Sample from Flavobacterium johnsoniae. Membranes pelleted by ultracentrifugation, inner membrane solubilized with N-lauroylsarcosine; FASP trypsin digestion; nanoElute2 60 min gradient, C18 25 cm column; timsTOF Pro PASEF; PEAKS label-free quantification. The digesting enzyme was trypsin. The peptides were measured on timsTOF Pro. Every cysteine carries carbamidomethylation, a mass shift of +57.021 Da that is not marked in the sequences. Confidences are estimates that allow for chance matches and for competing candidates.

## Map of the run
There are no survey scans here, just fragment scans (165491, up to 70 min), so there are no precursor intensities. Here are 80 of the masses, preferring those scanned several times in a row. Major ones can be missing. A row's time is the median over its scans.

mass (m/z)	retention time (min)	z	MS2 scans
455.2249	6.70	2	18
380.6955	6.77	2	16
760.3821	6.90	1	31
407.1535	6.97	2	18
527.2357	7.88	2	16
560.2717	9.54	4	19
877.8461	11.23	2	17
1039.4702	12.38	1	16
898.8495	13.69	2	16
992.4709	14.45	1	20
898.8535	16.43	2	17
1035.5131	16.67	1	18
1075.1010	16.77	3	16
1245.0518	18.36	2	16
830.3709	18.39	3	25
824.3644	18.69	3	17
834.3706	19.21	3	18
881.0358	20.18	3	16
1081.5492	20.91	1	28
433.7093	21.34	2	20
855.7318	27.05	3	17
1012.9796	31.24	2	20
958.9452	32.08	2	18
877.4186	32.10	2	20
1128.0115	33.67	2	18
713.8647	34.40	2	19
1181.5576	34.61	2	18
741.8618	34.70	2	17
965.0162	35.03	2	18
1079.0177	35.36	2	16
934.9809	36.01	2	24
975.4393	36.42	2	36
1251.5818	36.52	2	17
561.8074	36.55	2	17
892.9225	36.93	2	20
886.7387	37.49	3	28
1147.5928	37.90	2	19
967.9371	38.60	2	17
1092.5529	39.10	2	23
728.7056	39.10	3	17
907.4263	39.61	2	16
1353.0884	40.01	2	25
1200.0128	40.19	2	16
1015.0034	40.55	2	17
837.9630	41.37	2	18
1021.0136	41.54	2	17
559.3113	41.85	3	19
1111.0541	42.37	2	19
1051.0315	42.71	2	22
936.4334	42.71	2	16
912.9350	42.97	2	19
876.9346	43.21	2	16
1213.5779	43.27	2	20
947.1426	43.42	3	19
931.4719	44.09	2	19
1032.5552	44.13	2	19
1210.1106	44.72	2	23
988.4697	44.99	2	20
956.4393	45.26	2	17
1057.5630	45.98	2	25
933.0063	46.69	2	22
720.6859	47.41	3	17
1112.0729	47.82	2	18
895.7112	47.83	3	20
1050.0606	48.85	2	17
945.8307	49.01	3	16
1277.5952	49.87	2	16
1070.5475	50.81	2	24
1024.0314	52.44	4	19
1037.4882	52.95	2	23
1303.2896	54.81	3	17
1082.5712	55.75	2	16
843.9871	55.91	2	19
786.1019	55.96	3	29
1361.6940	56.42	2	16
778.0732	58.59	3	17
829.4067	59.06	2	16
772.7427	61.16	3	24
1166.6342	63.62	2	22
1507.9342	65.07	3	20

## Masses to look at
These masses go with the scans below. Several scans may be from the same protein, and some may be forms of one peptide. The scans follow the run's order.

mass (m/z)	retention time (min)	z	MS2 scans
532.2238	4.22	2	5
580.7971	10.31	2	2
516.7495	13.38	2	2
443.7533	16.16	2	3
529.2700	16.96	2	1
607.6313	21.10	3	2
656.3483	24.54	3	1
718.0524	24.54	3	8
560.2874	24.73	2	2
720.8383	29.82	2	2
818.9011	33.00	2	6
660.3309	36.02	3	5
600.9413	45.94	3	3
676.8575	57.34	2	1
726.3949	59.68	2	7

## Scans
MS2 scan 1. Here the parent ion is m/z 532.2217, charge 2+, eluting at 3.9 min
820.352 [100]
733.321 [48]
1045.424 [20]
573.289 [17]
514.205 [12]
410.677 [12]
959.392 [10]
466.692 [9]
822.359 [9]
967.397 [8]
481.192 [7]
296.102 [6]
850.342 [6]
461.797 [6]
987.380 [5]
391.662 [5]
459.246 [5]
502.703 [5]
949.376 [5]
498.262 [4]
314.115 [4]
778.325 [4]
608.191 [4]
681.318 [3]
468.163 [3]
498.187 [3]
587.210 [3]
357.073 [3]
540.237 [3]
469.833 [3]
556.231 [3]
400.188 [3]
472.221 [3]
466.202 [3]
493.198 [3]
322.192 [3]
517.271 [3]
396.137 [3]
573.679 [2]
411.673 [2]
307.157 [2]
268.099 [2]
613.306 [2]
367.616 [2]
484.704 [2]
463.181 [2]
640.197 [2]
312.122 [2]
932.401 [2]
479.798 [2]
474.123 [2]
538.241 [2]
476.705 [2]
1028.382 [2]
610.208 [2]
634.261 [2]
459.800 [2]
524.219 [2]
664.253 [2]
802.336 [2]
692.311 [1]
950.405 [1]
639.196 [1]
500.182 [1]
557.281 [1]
Identified fragments: 322.192: y2, 459.246: y3, 573.289: y5, 733.321: y6, 820.352: y7, 410.677: y7²⁺, 802.336: y7-H2O, 466.202: y8-H2O²⁺, 466.692: y8-NH3²⁺, 474.123: b4-NH3
Potential peptides:
- NESCGGHFR (0.99)

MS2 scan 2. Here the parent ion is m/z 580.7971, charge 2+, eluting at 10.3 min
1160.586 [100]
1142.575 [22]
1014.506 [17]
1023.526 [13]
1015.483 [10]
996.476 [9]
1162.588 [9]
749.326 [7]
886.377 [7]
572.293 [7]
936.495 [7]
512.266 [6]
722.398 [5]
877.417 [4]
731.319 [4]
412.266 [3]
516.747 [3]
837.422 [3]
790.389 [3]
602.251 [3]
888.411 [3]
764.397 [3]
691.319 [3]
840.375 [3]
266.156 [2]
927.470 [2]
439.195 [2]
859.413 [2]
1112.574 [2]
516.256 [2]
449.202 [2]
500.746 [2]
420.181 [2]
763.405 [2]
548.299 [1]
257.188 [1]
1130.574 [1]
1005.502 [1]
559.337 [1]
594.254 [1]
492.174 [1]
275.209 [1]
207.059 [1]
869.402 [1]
Identified fragments: 275.209: y2, 412.266: y3, 559.337: y4, 722.398: y5, 837.422: y6, 936.495: y7, 1023.526: y8, 512.266: y8²⁺, 439.195: b4, 602.251: b5, 749.326: b6, 886.377: b7, 1005.502: y8-H2O, 731.319: b6-H2O, 996.476: b8-H2O, 1160.586: parent
Potential peptides:
- HSVDYFHKK (0.99)

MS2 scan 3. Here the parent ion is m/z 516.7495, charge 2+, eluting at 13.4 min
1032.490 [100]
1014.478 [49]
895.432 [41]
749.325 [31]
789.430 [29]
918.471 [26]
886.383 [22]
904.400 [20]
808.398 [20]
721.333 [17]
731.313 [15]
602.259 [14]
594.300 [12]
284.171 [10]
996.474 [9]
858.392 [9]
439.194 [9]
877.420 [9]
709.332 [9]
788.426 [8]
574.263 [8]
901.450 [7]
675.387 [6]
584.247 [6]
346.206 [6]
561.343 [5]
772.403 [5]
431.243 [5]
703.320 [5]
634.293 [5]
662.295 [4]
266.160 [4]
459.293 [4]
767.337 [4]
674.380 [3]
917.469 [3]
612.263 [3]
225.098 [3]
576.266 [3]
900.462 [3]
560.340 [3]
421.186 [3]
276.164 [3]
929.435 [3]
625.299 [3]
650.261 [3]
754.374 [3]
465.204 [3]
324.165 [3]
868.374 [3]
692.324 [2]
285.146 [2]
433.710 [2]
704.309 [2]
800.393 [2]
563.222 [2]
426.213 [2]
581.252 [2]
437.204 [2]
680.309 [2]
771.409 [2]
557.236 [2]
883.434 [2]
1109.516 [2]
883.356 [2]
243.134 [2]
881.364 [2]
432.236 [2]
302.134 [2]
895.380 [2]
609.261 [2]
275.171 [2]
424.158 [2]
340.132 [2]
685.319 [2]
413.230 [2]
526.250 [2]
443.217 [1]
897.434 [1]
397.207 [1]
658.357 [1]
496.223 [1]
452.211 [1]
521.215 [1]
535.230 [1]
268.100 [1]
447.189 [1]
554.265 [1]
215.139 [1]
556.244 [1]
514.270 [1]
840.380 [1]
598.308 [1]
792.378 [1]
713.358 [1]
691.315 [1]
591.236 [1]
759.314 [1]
Compared with scan 2, this peptide measures about 128.10 Da lighter. Recurring here: that scan's b4, b5, b6 and b7. Moved by the same mass: that scan's y3 to 284.171 (y2 here), y4 to 431.243 (y3 here), y5 to 594.300 (y4 here), y6 to 709.332 (y5 here), y7 to 808.398 (y6 here).
Identified fragments: 284.171: y2, 431.243: y3, 594.300: y4, 709.332: y5, 808.398: y6, 895.432: y7, 225.098: b2, 324.165: b3, 439.194: b4, 602.259: b5, 749.325: b6, 886.383: b7, 266.160: y2-H2O, 413.230: y3-H2O, 691.315: y5-H2O, 877.420: y7-H2O, 421.186: b4-H2O, 584.247: b5-H2O, 731.313: b6-H2O, 868.374: b7-H2O, 574.263: a5, 721.333: a6, 858.392: a7, 1032.490: parent, 302.134: SVD internal, 563.222: DYFH internal
Potential peptides:
- HSVDYFHK (0.99)
Looks chimeric with: IENNTIAGAK (2+, m/z 515.78): 243.134: b2, 275.171: y3, 346.206: y4, 459.293: y5, 560.340: y6, 674.380: y7, 788.426: y8, 917.469: y9

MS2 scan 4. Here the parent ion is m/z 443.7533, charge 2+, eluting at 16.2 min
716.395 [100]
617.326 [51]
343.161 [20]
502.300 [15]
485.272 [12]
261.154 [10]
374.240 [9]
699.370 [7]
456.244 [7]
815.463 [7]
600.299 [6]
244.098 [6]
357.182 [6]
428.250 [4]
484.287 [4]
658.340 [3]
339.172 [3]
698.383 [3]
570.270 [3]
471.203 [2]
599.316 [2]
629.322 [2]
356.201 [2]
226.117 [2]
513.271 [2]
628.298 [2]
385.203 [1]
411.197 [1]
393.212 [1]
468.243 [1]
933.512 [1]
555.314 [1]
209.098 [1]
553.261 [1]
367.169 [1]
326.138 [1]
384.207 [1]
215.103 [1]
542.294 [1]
Identified fragments: 261.154: y2, 374.240: y3, 502.300: y4, 617.326: y5, 716.395: y6, 815.463: y7, 513.271: b5, 484.287: y4-H2O, 485.272: y4-NH3, 599.316: y5-H2O, 600.299: y5-NH3, 698.383: y6-H2O, 699.370: y6-NH3, 215.103: VD internal, 343.161: VDQ internal, 456.244: VDQI internal
Potential peptides:
- AVVDQINK (0.99)

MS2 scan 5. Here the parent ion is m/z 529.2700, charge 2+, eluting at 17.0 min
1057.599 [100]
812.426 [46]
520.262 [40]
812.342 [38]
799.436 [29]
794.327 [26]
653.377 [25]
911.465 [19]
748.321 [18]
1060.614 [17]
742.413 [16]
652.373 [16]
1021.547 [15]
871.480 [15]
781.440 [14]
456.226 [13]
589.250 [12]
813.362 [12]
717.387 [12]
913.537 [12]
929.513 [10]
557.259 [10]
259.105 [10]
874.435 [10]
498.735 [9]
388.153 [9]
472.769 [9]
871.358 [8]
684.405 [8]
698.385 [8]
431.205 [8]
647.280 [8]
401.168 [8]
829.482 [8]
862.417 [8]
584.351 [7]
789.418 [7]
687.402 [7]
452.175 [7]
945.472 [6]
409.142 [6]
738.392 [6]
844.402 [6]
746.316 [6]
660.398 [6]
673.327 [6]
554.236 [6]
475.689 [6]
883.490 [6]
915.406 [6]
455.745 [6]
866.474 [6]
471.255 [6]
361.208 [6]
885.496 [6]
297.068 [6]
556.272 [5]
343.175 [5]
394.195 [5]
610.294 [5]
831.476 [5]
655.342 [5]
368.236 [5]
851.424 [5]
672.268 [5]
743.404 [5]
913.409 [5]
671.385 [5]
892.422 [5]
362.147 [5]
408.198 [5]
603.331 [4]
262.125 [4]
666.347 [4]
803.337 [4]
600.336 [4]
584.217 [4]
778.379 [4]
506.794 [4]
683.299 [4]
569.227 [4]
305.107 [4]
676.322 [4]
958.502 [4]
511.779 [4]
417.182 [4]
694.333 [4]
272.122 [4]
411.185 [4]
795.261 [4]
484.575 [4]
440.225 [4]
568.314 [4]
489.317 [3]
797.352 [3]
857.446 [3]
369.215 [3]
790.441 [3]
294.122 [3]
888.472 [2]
Identified fragments: 361.208: y3, 652.373: y5, 799.436: y6, 569.227: b4, 812.342: b6, 911.465: y7-NH3, 455.745: y7-H2O²⁺, 456.226: y7-NH3²⁺, 388.153: b3-H2O, 794.327: b6-H2O, 520.262: parent-H2O²⁺
Potential peptides:
- EEFYKDVK (0.90)

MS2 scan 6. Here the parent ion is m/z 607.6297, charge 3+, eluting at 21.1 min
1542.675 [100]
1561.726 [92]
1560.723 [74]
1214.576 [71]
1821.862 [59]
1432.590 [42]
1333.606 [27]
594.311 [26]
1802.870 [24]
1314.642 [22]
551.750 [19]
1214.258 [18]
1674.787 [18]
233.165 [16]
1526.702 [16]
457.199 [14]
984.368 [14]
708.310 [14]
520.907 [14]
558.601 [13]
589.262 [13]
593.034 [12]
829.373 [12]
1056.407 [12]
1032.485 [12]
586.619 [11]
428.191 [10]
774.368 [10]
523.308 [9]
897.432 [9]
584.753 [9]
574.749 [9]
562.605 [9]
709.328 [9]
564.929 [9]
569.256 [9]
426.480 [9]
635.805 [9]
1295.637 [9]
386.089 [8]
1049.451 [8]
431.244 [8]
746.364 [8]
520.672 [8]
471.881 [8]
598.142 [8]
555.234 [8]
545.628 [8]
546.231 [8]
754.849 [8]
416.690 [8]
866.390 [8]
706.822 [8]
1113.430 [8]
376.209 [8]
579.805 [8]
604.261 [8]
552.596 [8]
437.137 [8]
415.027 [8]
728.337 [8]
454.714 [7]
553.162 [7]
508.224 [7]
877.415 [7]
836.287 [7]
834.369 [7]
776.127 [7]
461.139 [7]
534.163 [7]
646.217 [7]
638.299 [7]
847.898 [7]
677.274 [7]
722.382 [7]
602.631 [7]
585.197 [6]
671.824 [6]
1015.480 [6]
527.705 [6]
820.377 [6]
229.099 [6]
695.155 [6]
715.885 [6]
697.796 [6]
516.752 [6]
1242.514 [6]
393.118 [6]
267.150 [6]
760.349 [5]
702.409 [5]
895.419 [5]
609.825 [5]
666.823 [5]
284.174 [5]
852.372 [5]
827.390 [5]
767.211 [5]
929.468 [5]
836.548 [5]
Against scan 3, this peptide measures about 788.38 Da heavier. Recurring here: scan 3's y2, y3, y4, y5 and y7. Shifted by that mass: that scan's b7 to 1674.787 (b14 here).
Identified fragments: 284.174: y2, 431.244: y3, 594.311: y4, 709.328: y5, 895.419: y7, 1032.485: y8, 516.752: y8²⁺, 666.823: y11²⁺, 1560.723: y13, 604.261: b5, 1674.787: b14, 267.150: y2-NH3, 877.415: y7-H2O, 1015.480: y8-NH3, 1314.642: y11-H2O, 454.714: b8-H2O²⁺, 760.349: b13-H2O²⁺, 829.373: b14-NH3²⁺, 233.165: a2, 1561.726: y13 iso1
Potential peptides:
- FINNN[+0.9840]GKHSVDYFHK (0.90)

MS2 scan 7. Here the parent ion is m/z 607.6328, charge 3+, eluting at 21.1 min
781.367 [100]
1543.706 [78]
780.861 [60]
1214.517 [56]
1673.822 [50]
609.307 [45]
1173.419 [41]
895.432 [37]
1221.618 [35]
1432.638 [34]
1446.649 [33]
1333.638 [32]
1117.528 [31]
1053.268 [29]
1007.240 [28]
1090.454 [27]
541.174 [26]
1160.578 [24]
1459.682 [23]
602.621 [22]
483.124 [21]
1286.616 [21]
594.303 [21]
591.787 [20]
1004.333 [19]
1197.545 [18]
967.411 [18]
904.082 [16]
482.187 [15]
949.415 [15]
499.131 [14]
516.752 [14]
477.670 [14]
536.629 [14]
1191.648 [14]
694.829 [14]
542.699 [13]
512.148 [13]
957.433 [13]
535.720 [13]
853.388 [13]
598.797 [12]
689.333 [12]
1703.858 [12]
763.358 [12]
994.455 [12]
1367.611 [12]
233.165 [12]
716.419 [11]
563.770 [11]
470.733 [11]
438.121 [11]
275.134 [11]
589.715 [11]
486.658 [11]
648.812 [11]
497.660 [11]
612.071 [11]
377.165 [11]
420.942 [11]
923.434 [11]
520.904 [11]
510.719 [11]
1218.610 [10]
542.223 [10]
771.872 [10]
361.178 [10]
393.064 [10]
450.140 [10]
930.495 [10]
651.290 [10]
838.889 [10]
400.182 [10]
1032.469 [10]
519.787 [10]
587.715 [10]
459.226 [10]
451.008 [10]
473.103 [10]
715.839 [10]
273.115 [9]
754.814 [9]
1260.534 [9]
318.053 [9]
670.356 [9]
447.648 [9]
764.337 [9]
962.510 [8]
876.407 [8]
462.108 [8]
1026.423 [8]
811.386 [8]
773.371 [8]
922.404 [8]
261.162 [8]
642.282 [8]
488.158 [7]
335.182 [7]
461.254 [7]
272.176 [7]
Same precursor as scan 6 and at about the same time. Recurring here: scan 6's y4, y7 and y8²⁺.
Identified fragments: 594.303: y4, 895.432: y7, 516.752: y8²⁺, 1160.578: y9, 609.307: y10²⁺, 1446.649: y12, 780.861: y13²⁺, 1673.822: y14, 261.162: b2, 1543.706: y13-NH3, 771.872: y13-H2O²⁺, 233.165: a2, 781.367: y13²⁺ iso1
Potential peptides:
- FINNN[+0.9840]GKHSVDYFHK (0.75)
- FINN[+0.9840]NGKHSVDYFHK (0.10)
- FIN[+0.9840]NNGKHSVDYFHK (0.10)
The fragments leave the site open.

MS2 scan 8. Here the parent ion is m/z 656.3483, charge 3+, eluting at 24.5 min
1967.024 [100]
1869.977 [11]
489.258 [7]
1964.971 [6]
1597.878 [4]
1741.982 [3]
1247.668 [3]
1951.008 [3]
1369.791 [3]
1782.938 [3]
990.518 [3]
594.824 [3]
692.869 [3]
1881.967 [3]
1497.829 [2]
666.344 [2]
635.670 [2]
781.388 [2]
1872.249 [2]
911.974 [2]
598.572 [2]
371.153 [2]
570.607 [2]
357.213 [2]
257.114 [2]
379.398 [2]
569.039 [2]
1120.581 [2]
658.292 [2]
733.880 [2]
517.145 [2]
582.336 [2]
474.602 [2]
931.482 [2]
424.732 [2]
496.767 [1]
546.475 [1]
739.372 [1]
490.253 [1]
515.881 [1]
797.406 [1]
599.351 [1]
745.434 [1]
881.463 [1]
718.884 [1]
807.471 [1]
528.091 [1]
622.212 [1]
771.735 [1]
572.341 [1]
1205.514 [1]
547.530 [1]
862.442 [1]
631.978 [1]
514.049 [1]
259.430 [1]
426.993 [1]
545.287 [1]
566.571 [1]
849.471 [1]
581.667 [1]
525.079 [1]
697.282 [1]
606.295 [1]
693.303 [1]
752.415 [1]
Identified fragments: 666.344: y5, 990.518: y8, 1247.668: y10, 692.869: y11²⁺, 1497.829: y12, 1782.938: y15, 1869.977: y16, 371.153: b4, 424.732: b8²⁺, 489.258: b9²⁺, 797.406: b14²⁺, 357.213: y3-NH3, 1967.024: parent
Potential peptides:
- PSDAVLHKEPLNYENIK (0.99)

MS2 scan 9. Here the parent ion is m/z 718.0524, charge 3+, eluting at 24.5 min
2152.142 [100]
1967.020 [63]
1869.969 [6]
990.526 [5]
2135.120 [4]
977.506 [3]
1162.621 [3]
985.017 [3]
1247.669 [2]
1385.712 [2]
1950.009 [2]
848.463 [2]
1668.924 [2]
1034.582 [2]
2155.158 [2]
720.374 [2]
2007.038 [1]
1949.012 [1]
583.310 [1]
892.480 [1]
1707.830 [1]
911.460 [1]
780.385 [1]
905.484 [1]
Against scan 8, the neutral mass is about 185.11 Da heavier. Shared peaks include that scan's y8, y10 and y16.
Identified fragments: 780.385: y6, 990.526: y8, 1247.669: y10, 1869.969: y16, 1967.020: y17, 905.484: b9, 1162.621: b11, 1949.012: y17-H2O, 1950.009: y17-NH3, 2152.142: parent, 583.310: PSDAVL internal
Potential peptides:
- GKPSDAVLHKEPLNYENIK (0.90)

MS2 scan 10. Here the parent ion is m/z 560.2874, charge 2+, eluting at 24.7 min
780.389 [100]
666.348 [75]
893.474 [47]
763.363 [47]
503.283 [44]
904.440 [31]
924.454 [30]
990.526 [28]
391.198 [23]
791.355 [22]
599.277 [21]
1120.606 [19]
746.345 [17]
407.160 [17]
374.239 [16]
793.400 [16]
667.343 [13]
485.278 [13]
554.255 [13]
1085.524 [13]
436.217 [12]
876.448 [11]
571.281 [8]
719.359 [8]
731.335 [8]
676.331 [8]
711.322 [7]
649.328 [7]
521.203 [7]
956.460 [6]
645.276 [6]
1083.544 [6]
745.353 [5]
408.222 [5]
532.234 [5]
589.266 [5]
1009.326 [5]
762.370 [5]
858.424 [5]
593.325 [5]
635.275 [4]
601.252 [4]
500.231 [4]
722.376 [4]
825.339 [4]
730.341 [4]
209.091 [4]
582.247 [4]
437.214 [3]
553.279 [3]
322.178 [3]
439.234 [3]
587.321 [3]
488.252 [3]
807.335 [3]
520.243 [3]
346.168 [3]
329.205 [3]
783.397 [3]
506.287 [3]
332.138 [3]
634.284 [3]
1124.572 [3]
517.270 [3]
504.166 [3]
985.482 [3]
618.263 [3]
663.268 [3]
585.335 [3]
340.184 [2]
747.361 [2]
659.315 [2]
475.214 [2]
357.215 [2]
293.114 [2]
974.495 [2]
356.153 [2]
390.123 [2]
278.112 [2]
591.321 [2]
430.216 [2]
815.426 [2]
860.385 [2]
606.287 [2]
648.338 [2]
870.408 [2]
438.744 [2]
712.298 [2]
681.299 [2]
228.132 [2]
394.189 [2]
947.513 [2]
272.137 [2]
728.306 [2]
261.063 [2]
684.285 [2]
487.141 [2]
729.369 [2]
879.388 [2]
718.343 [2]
Identified fragments: 374.239: y3, 503.283: y4, 666.348: y5, 780.389: y6, 893.474: y7, 990.526: y8, 340.184: b3, 746.345: b6, 860.385: b7, 357.215: y3-NH3, 485.278: y4-H2O, 648.338: y5-H2O, 649.328: y5-NH3, 762.370: y6-H2O, 763.363: y6-NH3, 876.448: y7-NH3, 209.091: b2-H2O, 322.178: b3-H2O, 436.217: b4-H2O, 599.277: b5-H2O, 718.343: a6, 278.112: NY internal, 293.114: YE internal, 391.198: LNY internal, 407.160: NYE internal, 488.252: PLNY internal, 520.243: LNYE internal, 521.203: NYEN internal, 731.335: PLNYEN internal
Potential peptides:
- EPLNYENIK (0.99)

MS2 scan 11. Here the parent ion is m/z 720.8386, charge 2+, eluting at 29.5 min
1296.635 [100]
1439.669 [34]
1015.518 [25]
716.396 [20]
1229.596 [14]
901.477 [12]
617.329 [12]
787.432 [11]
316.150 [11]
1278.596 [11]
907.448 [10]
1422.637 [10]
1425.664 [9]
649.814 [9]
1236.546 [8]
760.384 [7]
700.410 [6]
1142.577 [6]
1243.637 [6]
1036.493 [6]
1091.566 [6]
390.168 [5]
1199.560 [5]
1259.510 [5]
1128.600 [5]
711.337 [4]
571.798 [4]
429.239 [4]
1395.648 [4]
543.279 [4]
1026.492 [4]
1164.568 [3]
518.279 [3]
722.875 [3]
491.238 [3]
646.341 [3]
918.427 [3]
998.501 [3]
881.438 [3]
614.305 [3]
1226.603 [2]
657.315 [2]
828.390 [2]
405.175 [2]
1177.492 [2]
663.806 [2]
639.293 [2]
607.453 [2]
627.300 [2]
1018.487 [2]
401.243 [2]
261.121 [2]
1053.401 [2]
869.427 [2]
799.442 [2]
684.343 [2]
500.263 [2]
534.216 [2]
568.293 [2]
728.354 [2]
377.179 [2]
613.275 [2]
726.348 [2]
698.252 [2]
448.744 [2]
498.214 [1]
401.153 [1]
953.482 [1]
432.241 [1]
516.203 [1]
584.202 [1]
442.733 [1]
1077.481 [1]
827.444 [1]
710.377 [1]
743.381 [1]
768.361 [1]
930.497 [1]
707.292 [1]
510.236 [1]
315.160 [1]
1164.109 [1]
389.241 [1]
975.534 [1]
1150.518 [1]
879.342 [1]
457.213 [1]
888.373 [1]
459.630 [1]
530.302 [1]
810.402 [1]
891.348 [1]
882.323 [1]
Identified fragments: 389.241: y3, 518.279: y4, 646.341: y5, 760.384: y6, 907.448: y7, 1036.493: y8, 1199.560: y9, 1296.635: y10, 405.175: b4, 534.216: b5, 500.263: y4-H2O, 1018.487: y8-H2O, 510.236: y8-NH3²⁺, 1278.596: y10-H2O, 516.203: b5-H2O, 377.179: a4, 390.168: PYE internal
Potential peptides:
- GSPYEFNQELEK (0.99)

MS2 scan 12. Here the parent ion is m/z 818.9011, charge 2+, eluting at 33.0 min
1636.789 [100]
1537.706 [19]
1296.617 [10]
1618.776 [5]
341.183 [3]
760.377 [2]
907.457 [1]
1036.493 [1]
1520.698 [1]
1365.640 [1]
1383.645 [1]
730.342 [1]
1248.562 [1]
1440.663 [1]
Against scan 11, the neutral mass is about 196.12 Da heavier. Recurring here: that scan's y6, y7, y8 and y10. Shifted by that mass: that scan's b5 to 730.342 (b7 here).
Identified fragments: 760.377: y6, 907.457: y7, 1036.493: y8, 1296.617: y10, 1383.645: y11, 1440.663: y12, 1537.706: y13, 341.183: b4, 730.342: b7, 1248.562: b11, 1365.640: y11-H2O, 1520.698: y13-NH3, 1636.789: parent
Potential peptides:
- VPGSPYEFNQELEK (0.99)

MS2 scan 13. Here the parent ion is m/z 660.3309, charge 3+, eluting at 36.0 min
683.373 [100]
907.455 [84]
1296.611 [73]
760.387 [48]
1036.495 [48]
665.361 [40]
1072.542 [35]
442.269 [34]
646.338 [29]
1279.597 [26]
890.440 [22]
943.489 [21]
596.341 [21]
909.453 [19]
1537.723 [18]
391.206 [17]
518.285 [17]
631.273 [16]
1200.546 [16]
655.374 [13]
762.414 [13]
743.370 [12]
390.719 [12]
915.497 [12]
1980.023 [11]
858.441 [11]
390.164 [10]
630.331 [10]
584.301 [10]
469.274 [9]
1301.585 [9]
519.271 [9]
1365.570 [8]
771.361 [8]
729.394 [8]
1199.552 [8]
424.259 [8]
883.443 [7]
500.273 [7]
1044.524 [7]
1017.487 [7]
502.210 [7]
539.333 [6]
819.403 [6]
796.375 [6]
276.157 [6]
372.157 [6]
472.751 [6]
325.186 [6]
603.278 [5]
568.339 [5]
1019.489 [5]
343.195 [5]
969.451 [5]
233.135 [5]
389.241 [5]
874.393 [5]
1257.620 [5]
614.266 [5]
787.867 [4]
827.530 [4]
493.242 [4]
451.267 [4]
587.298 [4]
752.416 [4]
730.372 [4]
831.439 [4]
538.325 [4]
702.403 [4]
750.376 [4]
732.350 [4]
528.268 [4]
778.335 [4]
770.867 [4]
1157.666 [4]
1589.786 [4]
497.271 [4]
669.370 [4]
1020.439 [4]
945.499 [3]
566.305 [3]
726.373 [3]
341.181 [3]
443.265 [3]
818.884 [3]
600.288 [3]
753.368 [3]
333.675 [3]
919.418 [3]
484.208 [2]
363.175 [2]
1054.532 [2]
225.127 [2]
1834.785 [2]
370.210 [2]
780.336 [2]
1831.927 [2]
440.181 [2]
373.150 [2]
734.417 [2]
Relative to scan 12, the neutral mass is about 342.18 Da heavier. Shared peaks include that scan's y6, y7, y8, y10 and y13. Shifted by that mass: that scan's b4 to 683.373 (b7 here), b7 to 1072.542 (b10 here).
Identified fragments: 276.157: y2, 389.241: y3, 518.285: y4, 646.338: y5, 760.387: y6, 907.455: y7, 1036.495: y8, 1199.552: y9, 600.288: y9²⁺, 1296.611: y10, 1537.723: y13, 818.884: y14²⁺, 343.195: b3, 442.269: b4, 596.341: b6, 683.373: b7, 390.719: b8²⁺, 943.489: b9, 1072.542: b10, 500.273: y4-H2O, 743.370: y6-NH3, 890.440: y7-NH3, 1279.597: y10-NH3, 325.186: b3-H2O, 424.259: b4-H2O, 665.361: b7-H2O, 333.675: b7-NH3²⁺, 762.414: b8-H2O, 1054.532: b10-H2O, 915.497: a9, 341.181: VPGS internal, 372.157: PYE-H2O internal, 390.164: PYE internal, 440.181: YEF internal, 631.273: PGSPYE internal
Potential peptides:
- DVKVPGSPYEFNQELEK (0.99)

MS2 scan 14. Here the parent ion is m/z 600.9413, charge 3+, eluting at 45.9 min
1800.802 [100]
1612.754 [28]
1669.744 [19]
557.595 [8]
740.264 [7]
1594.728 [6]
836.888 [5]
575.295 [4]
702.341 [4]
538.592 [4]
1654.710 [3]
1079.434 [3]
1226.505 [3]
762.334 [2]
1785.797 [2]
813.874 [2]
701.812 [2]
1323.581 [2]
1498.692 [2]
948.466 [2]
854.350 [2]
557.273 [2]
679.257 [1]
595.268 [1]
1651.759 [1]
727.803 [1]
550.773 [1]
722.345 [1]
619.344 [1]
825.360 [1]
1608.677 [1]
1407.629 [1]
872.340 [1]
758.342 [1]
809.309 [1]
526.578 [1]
Identified fragments: 575.295: y5, 948.466: y8, 701.812: y12²⁺, 758.342: y13²⁺, 1612.754: y14, 1669.744: y15, 740.264: b7, 1079.434: b10, 1226.505: b11, 1654.710: b15, 1498.692: y13-NH3, 1594.728: y14-H2O, 1651.759: y15-H2O, 595.268: parent-NH3³⁺, 1800.802: parent
Potential peptides:
- MGPISTDLPEFVEAEK, carrying a calcium ion in place of two protons (+37.947 Da) at an undetermined site (0.90)

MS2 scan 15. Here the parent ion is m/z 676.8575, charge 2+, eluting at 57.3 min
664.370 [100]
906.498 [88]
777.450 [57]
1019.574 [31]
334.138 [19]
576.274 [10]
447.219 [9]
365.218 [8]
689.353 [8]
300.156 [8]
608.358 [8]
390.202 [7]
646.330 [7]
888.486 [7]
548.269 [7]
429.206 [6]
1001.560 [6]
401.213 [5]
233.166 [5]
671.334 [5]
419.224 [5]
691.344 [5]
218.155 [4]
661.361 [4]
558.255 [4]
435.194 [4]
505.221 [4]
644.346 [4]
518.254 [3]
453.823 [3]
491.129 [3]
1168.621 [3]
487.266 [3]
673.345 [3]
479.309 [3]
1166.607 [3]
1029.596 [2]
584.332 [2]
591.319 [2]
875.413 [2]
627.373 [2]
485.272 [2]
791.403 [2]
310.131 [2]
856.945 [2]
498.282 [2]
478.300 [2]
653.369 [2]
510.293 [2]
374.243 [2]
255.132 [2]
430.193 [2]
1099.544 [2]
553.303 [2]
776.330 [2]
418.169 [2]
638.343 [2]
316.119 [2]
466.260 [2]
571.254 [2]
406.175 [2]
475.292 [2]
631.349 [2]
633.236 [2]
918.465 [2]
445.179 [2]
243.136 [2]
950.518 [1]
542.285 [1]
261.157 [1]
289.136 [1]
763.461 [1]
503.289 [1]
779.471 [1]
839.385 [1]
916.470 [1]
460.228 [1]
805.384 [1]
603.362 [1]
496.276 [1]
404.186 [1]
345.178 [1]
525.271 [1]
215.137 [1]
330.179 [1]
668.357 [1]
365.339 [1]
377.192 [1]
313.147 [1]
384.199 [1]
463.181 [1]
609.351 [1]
Identified fragments: 365.218: y3, 478.300: y4, 664.370: y6, 777.450: y7, 906.498: y8, 1019.574: y9, 510.293: y9²⁺, 334.138: b3, 447.219: b4, 576.274: b5, 689.353: b6, 875.413: b8, 888.486: y8-H2O, 1001.560: y9-H2O, 429.206: b4-H2O, 558.255: b5-H2O, 671.334: b6-H2O, 548.269: a5, 668.357: parent-NH3²⁺, 215.137: LE-CO internal, 233.166: FL-CO internal, 243.136: LE internal, 261.157: FL internal, 300.156: ELG internal, 390.202: FLE internal, 503.289: FLEL internal
Potential peptides:
- ADFLELGELFAK (0.99)

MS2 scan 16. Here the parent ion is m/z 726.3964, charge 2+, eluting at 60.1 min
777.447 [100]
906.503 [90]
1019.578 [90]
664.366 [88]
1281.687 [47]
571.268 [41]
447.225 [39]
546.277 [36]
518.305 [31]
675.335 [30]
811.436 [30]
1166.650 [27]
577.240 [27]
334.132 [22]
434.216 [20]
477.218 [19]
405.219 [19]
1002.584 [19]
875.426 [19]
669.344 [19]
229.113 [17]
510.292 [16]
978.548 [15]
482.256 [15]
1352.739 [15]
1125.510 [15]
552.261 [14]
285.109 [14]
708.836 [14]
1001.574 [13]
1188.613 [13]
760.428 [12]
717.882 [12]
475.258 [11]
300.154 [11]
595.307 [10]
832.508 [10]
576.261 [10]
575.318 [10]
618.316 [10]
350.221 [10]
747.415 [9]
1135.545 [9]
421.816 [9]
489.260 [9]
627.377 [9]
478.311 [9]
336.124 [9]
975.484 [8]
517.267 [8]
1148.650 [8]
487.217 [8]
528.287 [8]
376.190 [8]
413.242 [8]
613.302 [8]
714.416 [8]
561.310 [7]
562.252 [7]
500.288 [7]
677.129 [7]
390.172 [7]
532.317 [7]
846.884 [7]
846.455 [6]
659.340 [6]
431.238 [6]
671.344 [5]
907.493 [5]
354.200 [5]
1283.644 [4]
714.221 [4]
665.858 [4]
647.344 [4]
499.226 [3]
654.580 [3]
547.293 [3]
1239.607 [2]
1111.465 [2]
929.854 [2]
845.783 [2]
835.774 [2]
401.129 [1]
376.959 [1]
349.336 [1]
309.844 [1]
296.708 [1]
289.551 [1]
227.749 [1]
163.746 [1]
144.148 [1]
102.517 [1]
Against scan 15, this peptide measures about 99.08 Da heavier. The peaks in common include scan 15's y4, y6, y7, y8, y9 and y9²⁺.
Identified fragments: 478.311: y4, 664.366: y6, 777.447: y7, 906.503: y8, 1019.578: y9, 510.292: y9²⁺, 1166.650: y10, 1281.687: y11, 675.335: b6, 647.344: y6-NH3, 760.428: y7-NH3, 1001.574: y9-H2O, 1148.650: y10-H2O, 575.318: y10-NH3²⁺, 528.287: b5-H2O, 717.882: parent-NH3²⁺, 300.154: ELG internal, 376.190: DFL internal, 413.242: LELG internal, 447.225: ADFL internal
Potential peptides:
- VADFLELGELFAK (0.99)

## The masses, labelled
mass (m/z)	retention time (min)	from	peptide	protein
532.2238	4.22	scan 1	NESCGGHFR	succinate dehydrogenase (A0A1M5S6G5)
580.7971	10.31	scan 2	HSVDYFHKK	succinate dehydrogenase (A0A1M5S6G5)
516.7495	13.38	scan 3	HSVDYFHK	succinate dehydrogenase (A0A1M5S6G5)
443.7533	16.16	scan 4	AVVDQINK	succinate dehydrogenase (A0A1M5S6G5)
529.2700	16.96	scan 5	EEFYKDVK	succinate dehydrogenase (A0A1M5S6G5)
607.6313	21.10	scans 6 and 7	FINNN[+0.9840]GKHSVDYFHK	succinate dehydrogenase (A0A1M5S6G5)
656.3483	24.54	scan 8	PSDAVLHKEPLNYENIK	succinate dehydrogenase (A0A1M5S6G5)
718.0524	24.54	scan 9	GKPSDAVLHKEPLNYENIK	succinate dehydrogenase (A0A1M5S6G5)
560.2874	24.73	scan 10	EPLNYENIK	succinate dehydrogenase (A0A1M5S6G5)
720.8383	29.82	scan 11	GSPYEFNQELEK	succinate dehydrogenase (A0A1M5S6G5)
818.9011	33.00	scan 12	VPGSPYEFNQELEK	succinate dehydrogenase (A0A1M5S6G5)
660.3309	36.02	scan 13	DVKVPGSPYEFNQELEK	succinate dehydrogenase (A0A1M5S6G5)
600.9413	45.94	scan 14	MGPISTDLPEFVEAEK, carrying a calcium ion in place of two protons (+37.947 Da) at an undetermined site	succinate dehydrogenase (A0A1M5S6G5)
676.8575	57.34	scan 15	ADFLELGELFAK	succinate dehydrogenase (A0A1M5S6G5)
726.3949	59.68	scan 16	VADFLELGELFAK	succinate dehydrogenase (A0A1M5S6G5)

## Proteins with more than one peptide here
- Scans 1, 2, 3, 4, 5, 6, 7, 8, 9, 10, 11, 12, 13, 14, 15 and 16: 15 peptides of succinate dehydrogenase (SAMN05444388_109143, A0A1M5S6G5). These scans cover residues 494-533, 563-584, 588-600, 606-614 and 641-659 of its 666 residues.